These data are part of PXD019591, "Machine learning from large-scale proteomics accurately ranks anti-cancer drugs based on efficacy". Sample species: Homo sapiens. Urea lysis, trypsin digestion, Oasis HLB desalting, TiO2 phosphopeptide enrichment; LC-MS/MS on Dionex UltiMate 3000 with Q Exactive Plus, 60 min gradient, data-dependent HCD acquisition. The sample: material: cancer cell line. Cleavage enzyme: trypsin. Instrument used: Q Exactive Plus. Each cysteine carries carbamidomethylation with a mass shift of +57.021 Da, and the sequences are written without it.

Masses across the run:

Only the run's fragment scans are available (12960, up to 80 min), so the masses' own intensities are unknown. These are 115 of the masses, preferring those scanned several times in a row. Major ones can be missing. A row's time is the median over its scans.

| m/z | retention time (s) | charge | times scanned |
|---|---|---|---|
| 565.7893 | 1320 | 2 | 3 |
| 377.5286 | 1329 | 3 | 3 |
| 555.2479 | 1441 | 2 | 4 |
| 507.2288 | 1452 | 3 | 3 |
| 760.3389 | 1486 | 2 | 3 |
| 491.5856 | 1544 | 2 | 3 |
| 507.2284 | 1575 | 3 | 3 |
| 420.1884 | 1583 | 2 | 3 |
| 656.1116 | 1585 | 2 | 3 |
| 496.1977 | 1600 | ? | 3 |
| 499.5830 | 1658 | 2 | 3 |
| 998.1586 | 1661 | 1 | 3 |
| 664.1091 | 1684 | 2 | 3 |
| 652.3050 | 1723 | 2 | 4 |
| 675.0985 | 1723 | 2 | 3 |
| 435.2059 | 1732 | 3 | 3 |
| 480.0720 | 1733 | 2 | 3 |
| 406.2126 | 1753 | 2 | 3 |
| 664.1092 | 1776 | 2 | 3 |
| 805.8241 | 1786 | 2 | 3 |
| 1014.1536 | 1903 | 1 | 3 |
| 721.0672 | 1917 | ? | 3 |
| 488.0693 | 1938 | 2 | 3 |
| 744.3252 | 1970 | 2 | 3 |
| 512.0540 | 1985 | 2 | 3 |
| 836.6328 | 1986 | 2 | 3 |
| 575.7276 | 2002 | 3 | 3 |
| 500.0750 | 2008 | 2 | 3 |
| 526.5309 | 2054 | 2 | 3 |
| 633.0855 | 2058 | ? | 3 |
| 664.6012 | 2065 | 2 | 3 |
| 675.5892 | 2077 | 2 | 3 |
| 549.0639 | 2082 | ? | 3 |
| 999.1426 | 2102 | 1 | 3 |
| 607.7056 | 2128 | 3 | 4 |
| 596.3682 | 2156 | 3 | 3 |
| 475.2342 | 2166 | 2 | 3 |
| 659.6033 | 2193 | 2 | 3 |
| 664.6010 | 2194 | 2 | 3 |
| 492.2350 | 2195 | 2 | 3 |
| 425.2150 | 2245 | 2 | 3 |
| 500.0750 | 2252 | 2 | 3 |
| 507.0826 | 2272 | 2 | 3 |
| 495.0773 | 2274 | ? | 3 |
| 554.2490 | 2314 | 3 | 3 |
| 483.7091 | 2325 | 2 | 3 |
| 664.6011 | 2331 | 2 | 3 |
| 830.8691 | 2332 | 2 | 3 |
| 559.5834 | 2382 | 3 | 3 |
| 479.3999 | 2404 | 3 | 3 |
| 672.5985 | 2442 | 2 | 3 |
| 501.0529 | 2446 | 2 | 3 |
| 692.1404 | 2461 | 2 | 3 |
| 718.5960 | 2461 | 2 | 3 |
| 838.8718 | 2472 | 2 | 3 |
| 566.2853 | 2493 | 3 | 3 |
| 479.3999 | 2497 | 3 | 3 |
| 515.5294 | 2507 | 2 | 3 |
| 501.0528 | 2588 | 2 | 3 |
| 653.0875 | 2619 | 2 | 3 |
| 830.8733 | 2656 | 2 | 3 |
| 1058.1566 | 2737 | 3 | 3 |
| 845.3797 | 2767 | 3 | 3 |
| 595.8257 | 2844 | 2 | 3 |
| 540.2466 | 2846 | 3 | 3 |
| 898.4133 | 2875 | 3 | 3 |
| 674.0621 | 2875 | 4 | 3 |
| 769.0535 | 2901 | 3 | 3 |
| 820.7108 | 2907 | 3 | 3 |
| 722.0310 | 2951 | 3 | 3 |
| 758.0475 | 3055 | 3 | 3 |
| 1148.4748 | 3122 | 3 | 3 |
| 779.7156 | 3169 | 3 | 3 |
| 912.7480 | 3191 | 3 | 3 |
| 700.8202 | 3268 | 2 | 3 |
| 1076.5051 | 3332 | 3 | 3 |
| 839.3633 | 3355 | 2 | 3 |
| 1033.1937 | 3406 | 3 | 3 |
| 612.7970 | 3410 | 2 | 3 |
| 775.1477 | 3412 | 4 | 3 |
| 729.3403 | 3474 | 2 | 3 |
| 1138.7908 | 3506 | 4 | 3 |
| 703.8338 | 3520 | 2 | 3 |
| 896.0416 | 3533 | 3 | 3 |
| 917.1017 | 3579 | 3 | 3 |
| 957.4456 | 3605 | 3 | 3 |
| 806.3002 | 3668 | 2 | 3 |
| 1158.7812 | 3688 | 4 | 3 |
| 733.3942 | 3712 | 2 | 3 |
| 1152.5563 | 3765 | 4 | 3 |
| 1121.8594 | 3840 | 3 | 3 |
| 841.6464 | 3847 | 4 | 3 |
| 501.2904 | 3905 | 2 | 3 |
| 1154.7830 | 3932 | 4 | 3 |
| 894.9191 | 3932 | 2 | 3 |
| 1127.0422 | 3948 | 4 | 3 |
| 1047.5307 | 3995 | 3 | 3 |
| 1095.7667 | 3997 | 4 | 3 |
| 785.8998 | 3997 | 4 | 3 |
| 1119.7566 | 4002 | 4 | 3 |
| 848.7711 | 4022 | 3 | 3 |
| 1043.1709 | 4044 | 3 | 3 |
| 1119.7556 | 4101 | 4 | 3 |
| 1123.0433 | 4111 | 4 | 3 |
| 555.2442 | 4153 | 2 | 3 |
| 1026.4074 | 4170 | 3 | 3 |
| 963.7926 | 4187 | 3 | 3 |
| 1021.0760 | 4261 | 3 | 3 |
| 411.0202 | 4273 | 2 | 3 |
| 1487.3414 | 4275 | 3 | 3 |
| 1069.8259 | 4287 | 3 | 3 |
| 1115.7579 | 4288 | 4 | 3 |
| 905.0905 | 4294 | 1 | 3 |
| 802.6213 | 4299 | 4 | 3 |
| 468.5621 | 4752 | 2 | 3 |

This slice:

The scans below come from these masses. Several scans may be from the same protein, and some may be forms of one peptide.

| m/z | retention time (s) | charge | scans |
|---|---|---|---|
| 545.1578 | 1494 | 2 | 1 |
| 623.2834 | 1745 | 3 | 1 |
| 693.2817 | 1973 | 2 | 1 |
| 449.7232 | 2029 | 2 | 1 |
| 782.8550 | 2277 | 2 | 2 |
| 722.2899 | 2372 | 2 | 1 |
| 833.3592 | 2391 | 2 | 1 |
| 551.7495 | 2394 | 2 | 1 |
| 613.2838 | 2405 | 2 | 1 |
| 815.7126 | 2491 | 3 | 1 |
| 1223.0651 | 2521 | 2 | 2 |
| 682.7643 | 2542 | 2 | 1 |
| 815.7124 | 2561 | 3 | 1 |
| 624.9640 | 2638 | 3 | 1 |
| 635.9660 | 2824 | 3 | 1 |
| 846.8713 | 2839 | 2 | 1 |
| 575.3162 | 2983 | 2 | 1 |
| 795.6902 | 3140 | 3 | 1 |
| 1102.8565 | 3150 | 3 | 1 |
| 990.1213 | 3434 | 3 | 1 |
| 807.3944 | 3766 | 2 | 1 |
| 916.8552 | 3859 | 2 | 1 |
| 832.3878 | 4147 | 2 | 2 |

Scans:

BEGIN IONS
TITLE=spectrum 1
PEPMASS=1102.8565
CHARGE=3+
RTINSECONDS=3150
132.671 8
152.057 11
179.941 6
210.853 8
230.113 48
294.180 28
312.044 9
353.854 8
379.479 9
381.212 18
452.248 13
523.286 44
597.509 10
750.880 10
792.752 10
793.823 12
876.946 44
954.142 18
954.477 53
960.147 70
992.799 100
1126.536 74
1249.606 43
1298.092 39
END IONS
Peak labels:
294.18,y2
381.21,y3
452.25,y4
523.29,y5
1126.54,y10
992.80,y27+++
230.11,b2
1249.61,y23-H3PO4++
Proposed sequence: TQTPPVSPAPQPTEERLPSS[Phospho]PVYEDAASFK
Reliability: uncertain, 45%
Other candidates: TQTPPVSPAPQPTEERLPS[Phospho]SPVYEDAASFK - outside chance, 10%; TQTPPVSPAPQPT[Phospho]EERLPSSPVYEDAASFK - outside chance, 5%; anything else - uncertain, 40%
Same sequence; the site is what is uncertain.
Source protein: Src substrate cortactin (CTTN, Q14247), if the peptide is right

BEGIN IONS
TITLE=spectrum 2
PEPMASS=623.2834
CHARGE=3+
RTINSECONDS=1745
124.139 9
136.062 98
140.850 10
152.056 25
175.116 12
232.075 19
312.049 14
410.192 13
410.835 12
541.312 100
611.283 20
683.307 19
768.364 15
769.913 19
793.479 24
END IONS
Peak labels:
175.12,y1
541.31,y5
611.28,y12++
683.31,y14++
768.36,y16++
232.08,b2
410.19,y7-NH3++
769.91,y17-H3PO4++
Proposed sequence: ACTGLSGPGSGSKS[Phospho]PPATR
Reliability: uncertain, 55%
Other candidates: ACTGLSGPGSGS[Phospho]KSPPATR - outside chance, 15%; ACTGLSGPGS[Phospho]GSKSPPATR - outside chance, 15%
Same sequence; the site is what is uncertain.
Source protein: Protein capicua homolog (CIC, Q96RK0)

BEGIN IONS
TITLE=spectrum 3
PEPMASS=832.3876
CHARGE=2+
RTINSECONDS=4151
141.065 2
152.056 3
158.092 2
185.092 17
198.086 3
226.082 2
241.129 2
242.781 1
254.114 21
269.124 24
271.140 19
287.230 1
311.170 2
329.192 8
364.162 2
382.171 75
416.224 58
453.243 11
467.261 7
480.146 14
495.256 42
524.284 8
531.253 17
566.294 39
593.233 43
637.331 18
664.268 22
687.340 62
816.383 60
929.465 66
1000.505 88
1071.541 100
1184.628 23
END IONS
Peak labels:
329.19,y3
416.22,y4
531.25,y5
687.34,y7
816.38,y8
929.47,y9
1000.51,y10
1071.54,y11
1184.63,y12
185.09,b2
480.15,b4
593.23,b5
664.27,b6
158.09,y1-NH3
254.11,b3-H3PO4
382.17,b4-H3PO4
495.26,b5-H3PO4
566.29,b6-H3PO4
637.33,b7-H3PO4
Proposed sequence: [Acetyl]-AAS[Phospho]QLAALEGVDSGPR
Reliability: secure, 99%
Source protein: Protein FAM83E (FAM83E, Q2M2I3)

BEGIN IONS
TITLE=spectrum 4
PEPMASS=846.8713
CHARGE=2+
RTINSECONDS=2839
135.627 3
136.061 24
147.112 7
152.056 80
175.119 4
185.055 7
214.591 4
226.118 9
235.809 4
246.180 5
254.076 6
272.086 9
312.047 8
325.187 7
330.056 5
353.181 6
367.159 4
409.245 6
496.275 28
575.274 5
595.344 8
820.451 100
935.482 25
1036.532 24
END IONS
Peak labels:
147.11,y1
246.18,y2
409.25,y3
496.28,y4
595.34,y5
820.45,y7
935.48,y8
1036.53,y9
185.06,b2-H3PO4
272.09,b3-H3PO4
226.12,PQ internal
325.19,PQV internal
Proposed sequence: DS[Phospho]SSSLTDPQVSYVK
Reliability: uncertain, 50%
Other candidates: DSS[Phospho]SSLTDPQVSYVK - outside chance, 15%; DSSSS[Phospho]LTDPQVSYVK - outside chance, 15%; DSSS[Phospho]SLTDPQVSYVK - outside chance, 10%
Same sequence; the site is what is uncertain.
Source protein: FERM, ARHGEF and pleckstrin domain-containing protein 2 (FARP2, O94887)

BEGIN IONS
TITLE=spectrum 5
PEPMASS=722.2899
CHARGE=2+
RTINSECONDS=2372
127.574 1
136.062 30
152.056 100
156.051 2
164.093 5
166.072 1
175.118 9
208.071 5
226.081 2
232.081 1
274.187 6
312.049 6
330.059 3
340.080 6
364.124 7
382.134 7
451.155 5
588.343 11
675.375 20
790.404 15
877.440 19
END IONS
Peak labels:
175.12,y1
274.19,y2
588.34,y6
675.38,y7
790.40,y8
877.44,y9
226.08,b2
208.07,b2-H2O
382.13,b4-H3PO4
Proposed sequence: [Gln->pyro-Glu]-QNS[Phospho]SSSDSGGSIVR
Reliability: uncertain, 50%
Other candidates: [Gln->pyro-Glu]-QNSS[Phospho]SSDSGGSIVR - uncertain, 40%; [Gln->pyro-Glu]-QNSSS[Phospho]SDSGGSIVR - outside chance, 5%
Same sequence; the site is what is uncertain.
Source protein: Epidermal growth factor receptor kinase substrate 8 (EPS8, Q12929)

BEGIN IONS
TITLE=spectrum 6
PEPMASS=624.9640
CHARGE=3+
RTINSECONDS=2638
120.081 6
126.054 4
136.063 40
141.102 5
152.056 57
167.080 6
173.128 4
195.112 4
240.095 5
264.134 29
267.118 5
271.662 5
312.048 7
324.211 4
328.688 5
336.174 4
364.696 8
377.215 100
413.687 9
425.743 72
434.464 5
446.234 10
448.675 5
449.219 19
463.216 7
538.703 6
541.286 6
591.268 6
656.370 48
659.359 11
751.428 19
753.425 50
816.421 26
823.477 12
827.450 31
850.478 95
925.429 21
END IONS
Peak labels:
446.23,y4
656.37,y6
328.69,y6++
753.43,y7
377.22,y7++
850.48,y8
425.74,y8++
591.27,b5
925.43,b9-H3PO4
463.22,b9-H3PO4++
195.11,PP internal
Proposed sequence: VPS[Phospho]RAPS[Phospho]PAPPPLPSSR
Reliability: probable, 90%
Source protein: BAR/IMD domain-containing adapter protein 2-like 2 (BAIAP2L2, Q6UXY1)

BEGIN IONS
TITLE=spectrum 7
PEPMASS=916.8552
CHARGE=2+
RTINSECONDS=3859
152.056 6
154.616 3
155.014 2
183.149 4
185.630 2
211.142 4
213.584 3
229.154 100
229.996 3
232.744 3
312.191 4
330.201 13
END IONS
Peak labels:
229.15,y2
330.20,y3
211.14,y2-H2O
312.19,y3-H2O
Proposed sequence: ASGDY[Phospho]DNDCTNPITPL
Reliability: outside chance, 20%
Other candidates: ASGDYDNDCT[Phospho]NPITPL - outside chance, 15%; AS[Phospho]GDYDNDCTNPITPL - outside chance, 15%; ASGDYDNDCTNPIT[Phospho]PL - outside chance, 10%; anything else - uncertain, 40%
Same sequence; the site is what is uncertain.
Source protein: WD repeat-containing protein 48 (WDR48, Q8TAF3), if the peptide is right

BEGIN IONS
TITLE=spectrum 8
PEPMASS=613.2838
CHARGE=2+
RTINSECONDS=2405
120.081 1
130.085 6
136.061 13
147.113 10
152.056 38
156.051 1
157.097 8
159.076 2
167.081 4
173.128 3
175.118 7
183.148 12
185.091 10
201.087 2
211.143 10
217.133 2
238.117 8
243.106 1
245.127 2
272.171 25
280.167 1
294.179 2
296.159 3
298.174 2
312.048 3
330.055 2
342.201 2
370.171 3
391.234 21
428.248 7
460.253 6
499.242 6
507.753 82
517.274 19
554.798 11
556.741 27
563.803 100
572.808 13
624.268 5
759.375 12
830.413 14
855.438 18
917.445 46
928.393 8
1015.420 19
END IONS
Peak labels:
147.11,y1
294.18,y2
391.23,y3
928.39,y8
1015.42,y9
556.74,y10++
211.14,b2
298.17,b3
130.09,y1-NH3
460.25,y4-H3PO4
517.27,y5-H3PO4
759.38,y7-H3PO4
830.41,y8-H3PO4
917.45,y9-H3PO4
507.75,y10-H3PO4++
280.17,b3-H2O
183.15,a2
157.10,PS-CO internal
159.08,SA internal
167.08,PS-H2O internal
185.09,PS internal
217.13,PF-CO internal
243.11,NQ internal
245.13,PF internal
370.17,PSAN internal
120.08,imm F
Proposed sequence: LPSANQGS[Phospho]PFK
Reliability: secure, 99%
Source protein: N-acetyltransferase ESCO2 (ESCO2, Q56NI9)

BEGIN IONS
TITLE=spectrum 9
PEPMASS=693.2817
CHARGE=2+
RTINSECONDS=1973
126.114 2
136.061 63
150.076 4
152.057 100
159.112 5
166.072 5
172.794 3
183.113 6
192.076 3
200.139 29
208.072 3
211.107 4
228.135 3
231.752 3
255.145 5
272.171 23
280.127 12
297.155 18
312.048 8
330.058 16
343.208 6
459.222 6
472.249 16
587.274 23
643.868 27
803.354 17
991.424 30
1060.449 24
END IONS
Peak labels:
272.17,y2
343.21,y3
472.25,y4
587.27,y5
803.35,y7
991.42,y9
228.14,b2
255.15,y2-NH3
1060.45,y10-H3PO4
211.11,b2-NH3
297.16,b3-H3PO4
200.14,a2
Proposed sequence: NLS[Phospho]STTDDEAPR
Reliability: secure, 98%
Source protein: Ladinin-1 (LAD1, O00515)

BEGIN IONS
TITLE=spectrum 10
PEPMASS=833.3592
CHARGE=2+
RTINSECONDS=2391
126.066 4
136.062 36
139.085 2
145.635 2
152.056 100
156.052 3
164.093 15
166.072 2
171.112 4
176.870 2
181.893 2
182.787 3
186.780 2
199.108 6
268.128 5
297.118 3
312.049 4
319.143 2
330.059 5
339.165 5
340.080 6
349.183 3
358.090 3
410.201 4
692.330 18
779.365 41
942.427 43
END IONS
Peak labels:
349.18,y3
692.33,y7
779.37,y8
942.43,y9
199.11,b2
268.13,b3-H3PO4
339.17,b4-H3PO4
171.11,a2
Proposed sequence: TPS[Phospho]ASSLYSGSAQSSR
Reliability: outside chance, 35%
Other candidates: TPSAS[Phospho]SLYSGSAQSSR - outside chance, 30%; TPSASS[Phospho]LYSGSAQSSR - outside chance, 20%; anything else - outside chance, 15%
Same sequence; the site is what is uncertain.
Source protein: BAR/IMD domain-containing adapter protein 2-like 2 (BAIAP2L2, Q6UXY1)

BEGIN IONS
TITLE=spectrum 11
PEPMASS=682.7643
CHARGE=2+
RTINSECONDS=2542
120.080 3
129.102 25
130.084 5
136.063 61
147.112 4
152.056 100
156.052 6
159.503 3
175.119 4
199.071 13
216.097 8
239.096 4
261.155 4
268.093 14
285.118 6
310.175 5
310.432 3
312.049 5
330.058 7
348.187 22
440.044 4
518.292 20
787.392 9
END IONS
Peak labels:
147.11,y1
261.16,y2
348.19,y3
518.29,y5
216.10,b2
129.10,y1-H2O
787.39,y8-CH4SO
199.07,b2-NH3
285.12,b3-H3PO4
Proposed sequence: SQS[Phospho]MDAM[Oxidation]GLSNK
Reliability: uncertain, 55%
Other candidates: SQS[Phospho]M[Oxidation]DAMGLSNK - uncertain, 40%
Same sequence; the site is what is uncertain.
Source protein: Isoform 4 of Rap1 GTPase-activating protein 1 (RAP1GAP, P47736-4) (or a close relative)

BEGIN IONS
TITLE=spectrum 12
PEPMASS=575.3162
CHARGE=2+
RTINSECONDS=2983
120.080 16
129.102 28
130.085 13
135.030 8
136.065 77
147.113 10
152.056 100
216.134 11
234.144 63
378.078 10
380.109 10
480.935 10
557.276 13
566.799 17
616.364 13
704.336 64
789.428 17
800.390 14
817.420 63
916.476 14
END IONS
Peak labels:
147.11,y1
234.14,y2
704.34,b5
817.42,b6
916.48,b7
129.10,y1-H2O
130.09,y1-NH3
216.13,y2-H2O
800.39,b6-NH3
789.43,a6
566.80,precursor-NH3++
120.08,imm F
Proposed sequence: [Carbamyl]-REDLFIVSK
Reliability: favoured, 75%
Other candidates: anything else - outside chance, 25%
Source protein: Aldo-keto reductase family 1 member B10 (AKR1B10, O60218) (or a close relative), if the peptide is right

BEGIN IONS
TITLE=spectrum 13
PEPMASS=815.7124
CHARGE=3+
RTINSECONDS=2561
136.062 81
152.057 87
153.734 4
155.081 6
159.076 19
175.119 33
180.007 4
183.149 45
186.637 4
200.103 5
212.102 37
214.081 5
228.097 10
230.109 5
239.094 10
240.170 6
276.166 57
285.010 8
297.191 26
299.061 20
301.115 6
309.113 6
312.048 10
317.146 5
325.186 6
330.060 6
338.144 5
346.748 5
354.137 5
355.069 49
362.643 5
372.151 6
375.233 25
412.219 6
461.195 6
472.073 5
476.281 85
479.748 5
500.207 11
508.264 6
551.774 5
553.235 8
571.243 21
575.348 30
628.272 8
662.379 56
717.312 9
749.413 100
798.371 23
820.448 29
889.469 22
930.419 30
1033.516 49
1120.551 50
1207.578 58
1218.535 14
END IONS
Peak labels:
175.12,y1
276.17,y2
375.23,y3
476.28,y4
575.35,y5
662.38,y6
749.41,y7
820.45,y8
1218.54,y12
159.08,b2
230.11,b3
317.15,b4
461.20,b6
717.31,b9
930.42,b12
889.47,y9-H3PO4
1033.52,y11-H3PO4
1120.55,y12-H3PO4
1207.58,y13-H3PO4
212.10,b3-H2O
500.21,b7-H2O
571.24,b8-H2O
798.37,b10-H2O
155.08,GP internal
200.10,AQ internal
325.19,GGPI internal
Proposed sequence: ASASGSGAQVGGPISSGSS[Phospho]ASSVTVTR
Reliability: probable, 90%
Other candidates: ASASGSGAQVGGPISSGS[Phospho]SASSVTVTR - outside chance, 10%
Same sequence; the site is what is uncertain.
Source protein: Prelamin-A/C (LMNA, P02545)

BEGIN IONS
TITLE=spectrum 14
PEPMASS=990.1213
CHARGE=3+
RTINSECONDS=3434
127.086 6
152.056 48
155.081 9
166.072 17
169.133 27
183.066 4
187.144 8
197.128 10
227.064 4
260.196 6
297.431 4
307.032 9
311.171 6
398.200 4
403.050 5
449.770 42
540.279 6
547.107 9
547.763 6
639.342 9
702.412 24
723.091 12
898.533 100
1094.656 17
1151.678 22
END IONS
Peak labels:
260.20,y2
702.41,y7
898.53,y9
449.77,y9++
1094.66,y11
1151.68,y12
197.13,b2-H2O
187.14,a2
127.09,GP-CO internal
155.08,GP internal
311.17,PVN internal
398.20,PVNS internal
540.28,PVNSAA internal
Proposed sequence: TLENS[Phospho]PISSCDTSDTEGPVPVNSAAVLK
Reliability: outside chance, 30%
Other candidates: T[Phospho]LENSPISSCDTSDTEGPVPVNSAAVLK - outside chance, 10%; anything else - uncertain, 60%
Same sequence; the site is what is uncertain.
Source protein: Actin filament-associated protein 1 (AFAP1, Q8N556), if the peptide is right

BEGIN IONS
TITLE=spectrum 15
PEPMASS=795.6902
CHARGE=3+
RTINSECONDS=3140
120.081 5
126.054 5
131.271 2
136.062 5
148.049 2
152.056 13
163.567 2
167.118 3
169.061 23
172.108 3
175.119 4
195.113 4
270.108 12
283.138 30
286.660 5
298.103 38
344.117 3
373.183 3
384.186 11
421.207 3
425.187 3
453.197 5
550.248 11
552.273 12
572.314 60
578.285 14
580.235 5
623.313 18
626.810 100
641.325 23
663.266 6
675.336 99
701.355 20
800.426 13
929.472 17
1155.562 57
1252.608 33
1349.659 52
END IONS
Peak labels:
175.12,y1
572.31,y6
286.66,y6++
701.36,y7
800.43,y8
929.47,y9
1155.56,y11
578.29,y11++
1252.61,y12
626.81,y12++
1349.66,y13
675.34,y13++
169.06,b2-H3PO4
298.10,b3-H3PO4
580.24,b6-H3PO4
167.12,PP-CO internal
195.11,PP internal
283.14,PGQ internal
384.19,PGQT internal
421.21,PPPE internal
453.20,PPEE internal
550.25,PPPEE internal
Proposed sequence: [Acetyl]-S[Phospho]GEPGQTSVAPPPEEVEPGSGVR
Reliability: probable, 95%
Source protein: Migration and invasion enhancer 1 (MIEN1, Q9BRT3)

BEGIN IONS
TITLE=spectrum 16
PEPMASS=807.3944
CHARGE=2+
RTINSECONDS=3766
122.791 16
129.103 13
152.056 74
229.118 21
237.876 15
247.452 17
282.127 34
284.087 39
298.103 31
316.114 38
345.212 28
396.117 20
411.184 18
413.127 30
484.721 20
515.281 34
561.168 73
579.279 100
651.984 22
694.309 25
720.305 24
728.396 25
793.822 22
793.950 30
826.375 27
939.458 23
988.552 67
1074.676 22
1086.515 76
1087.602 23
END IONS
Peak labels:
345.21,y3
826.38,y7
939.46,y8
1086.52,y9
316.11,b3
129.10,y1-H2O
728.40,y7-H3PO4
988.55,y9-H3PO4
1087.60,y10-H3PO4
298.10,b3-H2O
411.18,b4-H2O
Proposed sequence: EADLVFISVNT[Phospho]PTK
Reliability: favoured, 65%
Other candidates: EADLVFIS[Phospho]VNTPTK - outside chance, 20%
Same sequence; the site is what is uncertain.
Source protein: UDP-glucose 6-dehydrogenase (UGDH, O60701)

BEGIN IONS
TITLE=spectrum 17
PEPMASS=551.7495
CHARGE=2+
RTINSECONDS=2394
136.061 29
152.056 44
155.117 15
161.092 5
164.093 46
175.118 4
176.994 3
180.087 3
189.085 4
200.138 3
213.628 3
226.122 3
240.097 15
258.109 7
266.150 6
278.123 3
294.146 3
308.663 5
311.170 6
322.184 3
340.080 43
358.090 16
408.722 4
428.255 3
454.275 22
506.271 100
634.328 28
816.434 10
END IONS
Peak labels:
175.12,y1
322.18,y2
506.27,y4
634.33,y5
189.09,b2
308.66,y5-H2O++
816.43,y7-H3PO4
408.72,y7-H3PO4++
258.11,b3-H3PO4
161.09,a2
Proposed sequence: TSS[Phospho]IQPSFR
Reliability: secure, 99%
Source protein: Transmembrane channel-like protein 5 (TMC5, Q6UXY8)

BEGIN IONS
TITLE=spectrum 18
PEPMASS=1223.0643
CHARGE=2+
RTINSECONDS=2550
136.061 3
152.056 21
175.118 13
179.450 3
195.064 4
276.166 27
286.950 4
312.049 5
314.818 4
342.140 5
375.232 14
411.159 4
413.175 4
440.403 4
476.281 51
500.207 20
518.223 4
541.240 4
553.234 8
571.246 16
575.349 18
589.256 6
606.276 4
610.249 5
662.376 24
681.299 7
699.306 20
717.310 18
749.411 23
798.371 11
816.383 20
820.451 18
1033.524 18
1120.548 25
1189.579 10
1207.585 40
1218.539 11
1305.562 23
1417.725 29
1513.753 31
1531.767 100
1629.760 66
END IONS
The same neutral mass as scan 13, at another charge and at about the same time. Recurring here: scan 13's y2, y3, y4, y5, y6, y7, y8 and y12.
Peak labels:
175.12,y1
276.17,y2
375.23,y3
476.28,y4
575.35,y5
662.38,y6
749.41,y7
820.45,y8
1218.54,y12
1305.56,y13
1629.76,y17
518.22,b7
589.26,b8
717.31,b9
816.38,b10
1033.52,y11-H3PO4
1120.55,y12-H3PO4
1207.59,y13-H3PO4
1417.73,y15-H3PO4
1531.77,y17-H3PO4
500.21,b7-H2O
571.25,b8-H2O
699.31,b9-H2O
798.37,b10-H2O
Proposed sequence: ASASGSGAQVGGPISSGSS[Phospho]ASSVTVTR
Reliability: uncertain, 60%
Other candidates: ASASGSGAQVGGPISSGS[Phospho]SASSVTVTR - outside chance, 35%
Same sequence; the site is what is uncertain.
Source protein: Prelamin-A/C (LMNA, P02545)

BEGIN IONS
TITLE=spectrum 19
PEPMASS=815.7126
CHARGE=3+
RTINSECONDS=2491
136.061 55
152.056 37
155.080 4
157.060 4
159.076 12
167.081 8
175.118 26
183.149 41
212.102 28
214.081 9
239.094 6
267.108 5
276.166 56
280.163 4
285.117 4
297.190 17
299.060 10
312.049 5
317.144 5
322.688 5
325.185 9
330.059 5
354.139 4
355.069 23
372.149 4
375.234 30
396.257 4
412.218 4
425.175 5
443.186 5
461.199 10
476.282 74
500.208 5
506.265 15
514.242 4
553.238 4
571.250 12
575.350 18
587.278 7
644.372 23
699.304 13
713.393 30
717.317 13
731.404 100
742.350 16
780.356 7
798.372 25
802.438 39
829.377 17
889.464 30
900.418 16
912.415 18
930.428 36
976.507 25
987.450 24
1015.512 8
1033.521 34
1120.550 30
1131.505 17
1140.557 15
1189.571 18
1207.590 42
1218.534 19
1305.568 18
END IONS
Same precursor as scan 13. A modification may sit on another residue here, which would move the fragments between the two sites. Recurring here: scan 13's b9, b12, y1, y2, y3, y4, y5 and y12.
Peak labels:
175.12,y1
276.17,y2
375.23,y3
476.28,y4
575.35,y5
742.35,y6
829.38,y7
900.42,y8
987.45,y9
1131.51,y11
1218.53,y12
1305.57,y13
159.08,b2
317.14,b4
461.20,b6
717.32,b9
930.43,b12
1140.56,b14
644.37,y6-H3PO4
322.69,y6-H3PO4++
731.40,y7-H3PO4
802.44,y8-H3PO4
889.46,y9-H3PO4
976.51,y10-H3PO4
1033.52,y11-H3PO4
1120.55,y12-H3PO4
1207.59,y13-H3PO4
212.10,b3-H2O
443.19,b6-H2O
500.21,b7-H2O
571.25,b8-H2O
699.30,b9-H2O
798.37,b10-H2O
912.42,b12-H2O
155.08,GP internal
325.19,GGPI internal
Proposed sequence: ASASGSGAQVGGPISSGSSASS[Phospho]VTVTR
Reliability: secure, 99%
Source protein: Prelamin-A/C (LMNA, P02545)

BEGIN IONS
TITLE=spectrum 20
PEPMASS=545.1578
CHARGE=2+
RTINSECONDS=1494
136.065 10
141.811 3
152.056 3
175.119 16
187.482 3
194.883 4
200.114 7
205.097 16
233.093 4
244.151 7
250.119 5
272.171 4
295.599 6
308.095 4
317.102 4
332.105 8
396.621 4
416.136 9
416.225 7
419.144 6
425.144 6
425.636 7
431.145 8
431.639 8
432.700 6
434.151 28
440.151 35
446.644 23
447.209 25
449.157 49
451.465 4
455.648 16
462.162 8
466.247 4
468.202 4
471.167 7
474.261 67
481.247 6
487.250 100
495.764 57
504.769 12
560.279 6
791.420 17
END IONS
Peak labels: none made
Proposed sequence: no peptide assigned

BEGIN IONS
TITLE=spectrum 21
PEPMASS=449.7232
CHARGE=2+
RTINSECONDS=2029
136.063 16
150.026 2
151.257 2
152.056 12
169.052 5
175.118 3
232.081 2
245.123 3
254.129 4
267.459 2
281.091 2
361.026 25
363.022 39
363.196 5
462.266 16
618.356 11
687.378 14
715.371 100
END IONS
Peak labels:
175.12,y1
363.20,y3
462.27,y4
618.36,y6
281.09,b2
245.12,y2-NH3
687.38,y7-H3PO4
Proposed sequence: LS[Phospho]GVVTSR
Reliability: secure, 99%
Source protein: Ladinin-1 (LAD1, O00515)

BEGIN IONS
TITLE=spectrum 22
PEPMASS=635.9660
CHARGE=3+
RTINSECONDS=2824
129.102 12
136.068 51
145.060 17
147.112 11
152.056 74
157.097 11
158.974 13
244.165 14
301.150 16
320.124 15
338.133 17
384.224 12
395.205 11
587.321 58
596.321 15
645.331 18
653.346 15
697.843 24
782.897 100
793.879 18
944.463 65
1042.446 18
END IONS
Peak labels:
147.11,y1
244.17,y2
1042.45,y9
145.06,b2
301.15,b4
129.10,y1-H2O
157.10,y3-H3PO4++
384.22,y4-H3PO4
944.46,y9-H3PO4
697.84,y13-H3PO4++
782.90,y15-H3PO4++
320.12,SSY-H2O internal
338.13,SSY internal
Proposed sequence: SGVGLSSYLSTEKDAS[Phospho]PK
Reliability: probable, 95%
Source protein: Specifically androgen-regulated gene protein (SARG, Q9BW04)

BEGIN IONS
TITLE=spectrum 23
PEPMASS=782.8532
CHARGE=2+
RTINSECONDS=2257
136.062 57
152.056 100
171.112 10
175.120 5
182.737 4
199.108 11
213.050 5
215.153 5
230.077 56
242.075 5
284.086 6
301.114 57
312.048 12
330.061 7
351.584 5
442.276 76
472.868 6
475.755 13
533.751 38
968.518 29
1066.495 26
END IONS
Peak labels:
175.12,y1
442.28,y4
1066.50,y10
533.75,y10++
230.08,b2
301.11,b3
968.52,y10-H3PO4
213.05,b2-NH3
284.09,b3-NH3
171.11,GL internal
199.11,PT internal
Proposed sequence: NDAPTPGTSTT[Phospho]PGLR
Reliability: uncertain, 45%
Other candidates: NDAPTPGTS[Phospho]TTPGLR - outside chance, 20%; NDAPTPGT[Phospho]STTPGLR - outside chance, 10%; NDAPTPGTST[Phospho]TPGLR - outside chance, 10%
Same sequence; the site is what is uncertain.
Source protein: Transducin-like enhancer protein 3 (TLE3, Q04726)

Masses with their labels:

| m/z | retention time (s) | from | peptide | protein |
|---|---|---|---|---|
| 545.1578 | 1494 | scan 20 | unassigned | - |
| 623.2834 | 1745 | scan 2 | ACTGLSGPGSGSKS[Phospho]PPATR (site uncertain) | CIC |
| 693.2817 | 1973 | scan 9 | NLS[Phospho]STTDDEAPR | LAD1 |
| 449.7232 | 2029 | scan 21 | LS[Phospho]GVVTSR | LAD1 |
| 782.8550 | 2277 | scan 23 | NDAPTPGTSTT[Phospho]PGLR (site uncertain) | TLE3 |
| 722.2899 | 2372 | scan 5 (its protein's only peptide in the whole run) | [Gln->pyro-Glu]-QNS[Phospho]SSSDSGGSIVR (site uncertain) | EPS8 (rests on one peptide) |
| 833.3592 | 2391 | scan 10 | TPS[Phospho]ASSLYSGSAQSSR (site uncertain) | BAIAP2L2 |
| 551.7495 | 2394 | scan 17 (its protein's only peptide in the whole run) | TSS[Phospho]IQPSFR | TMC5 (rests on one peptide) |
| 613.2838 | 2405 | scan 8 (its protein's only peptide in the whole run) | LPSANQGS[Phospho]PFK | ESCO2 (rests on one peptide) |
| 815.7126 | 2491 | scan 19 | ASASGSGAQVGGPISSGSSASS[Phospho]VTVTR | LMNA |
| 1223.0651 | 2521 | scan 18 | ASASGSGAQVGGPISSGSS[Phospho]ASSVTVTR (site uncertain) | LMNA |
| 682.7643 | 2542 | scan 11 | SQS[Phospho]MDAM[Oxidation]GLSNK (site uncertain) | RAP1GAP (or a close relative) |
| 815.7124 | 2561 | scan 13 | ASASGSGAQVGGPISSGSS[Phospho]ASSVTVTR (site uncertain) | LMNA |
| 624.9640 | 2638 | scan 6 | VPS[Phospho]RAPS[Phospho]PAPPPLPSSR | BAIAP2L2 |
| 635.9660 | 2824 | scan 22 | SGVGLSSYLSTEKDAS[Phospho]PK | SARG |
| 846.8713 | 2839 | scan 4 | DS[Phospho]SSSLTDPQVSYVK (site uncertain) | FARP2 |
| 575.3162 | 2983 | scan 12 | [Carbamyl]-REDLFIVSK (uncertain) | AKR1B10 (or a close relative), if the peptide is right |
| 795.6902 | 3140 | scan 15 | [Acetyl]-S[Phospho]GEPGQTSVAPPPEEVEPGSGVR | MIEN1 |
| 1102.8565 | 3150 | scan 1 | TQTPPVSPAPQPTEERLPSS[Phospho]PVYEDAASFK (only a guess) | CTTN, if the peptide is right |
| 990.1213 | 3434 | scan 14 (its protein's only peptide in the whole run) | TLENS[Phospho]PISSCDTSDTEGPVPVNSAAVLK (only a guess) | AFAP1, if the peptide is right (rests on one peptide) |
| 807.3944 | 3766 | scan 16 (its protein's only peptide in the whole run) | EADLVFISVNT[Phospho]PTK (site uncertain) | UGDH (rests on one peptide) |
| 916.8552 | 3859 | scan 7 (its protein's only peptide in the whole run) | ASGDY[Phospho]DNDCTNPITPL (only a guess) | WDR48, if the peptide is right (rests on one peptide) |
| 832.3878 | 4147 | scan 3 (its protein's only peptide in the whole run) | [Acetyl]-AAS[Phospho]QLAALEGVDSGPR | FAM83E (rests on one peptide) |

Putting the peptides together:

- Scans 6 and 10: 2 peptides of BAR/IMD domain-containing adapter protein 2-like 2 (BAIAP2L2, Q6UXY1). These scans cover residues 297-312 and 459-475 of its 529 residues.
- Scans 9 and 21: 2 peptides of Ladinin-1 (LAD1, O00515). These scans cover residues 36-47 and 467-474 of its 517 residues.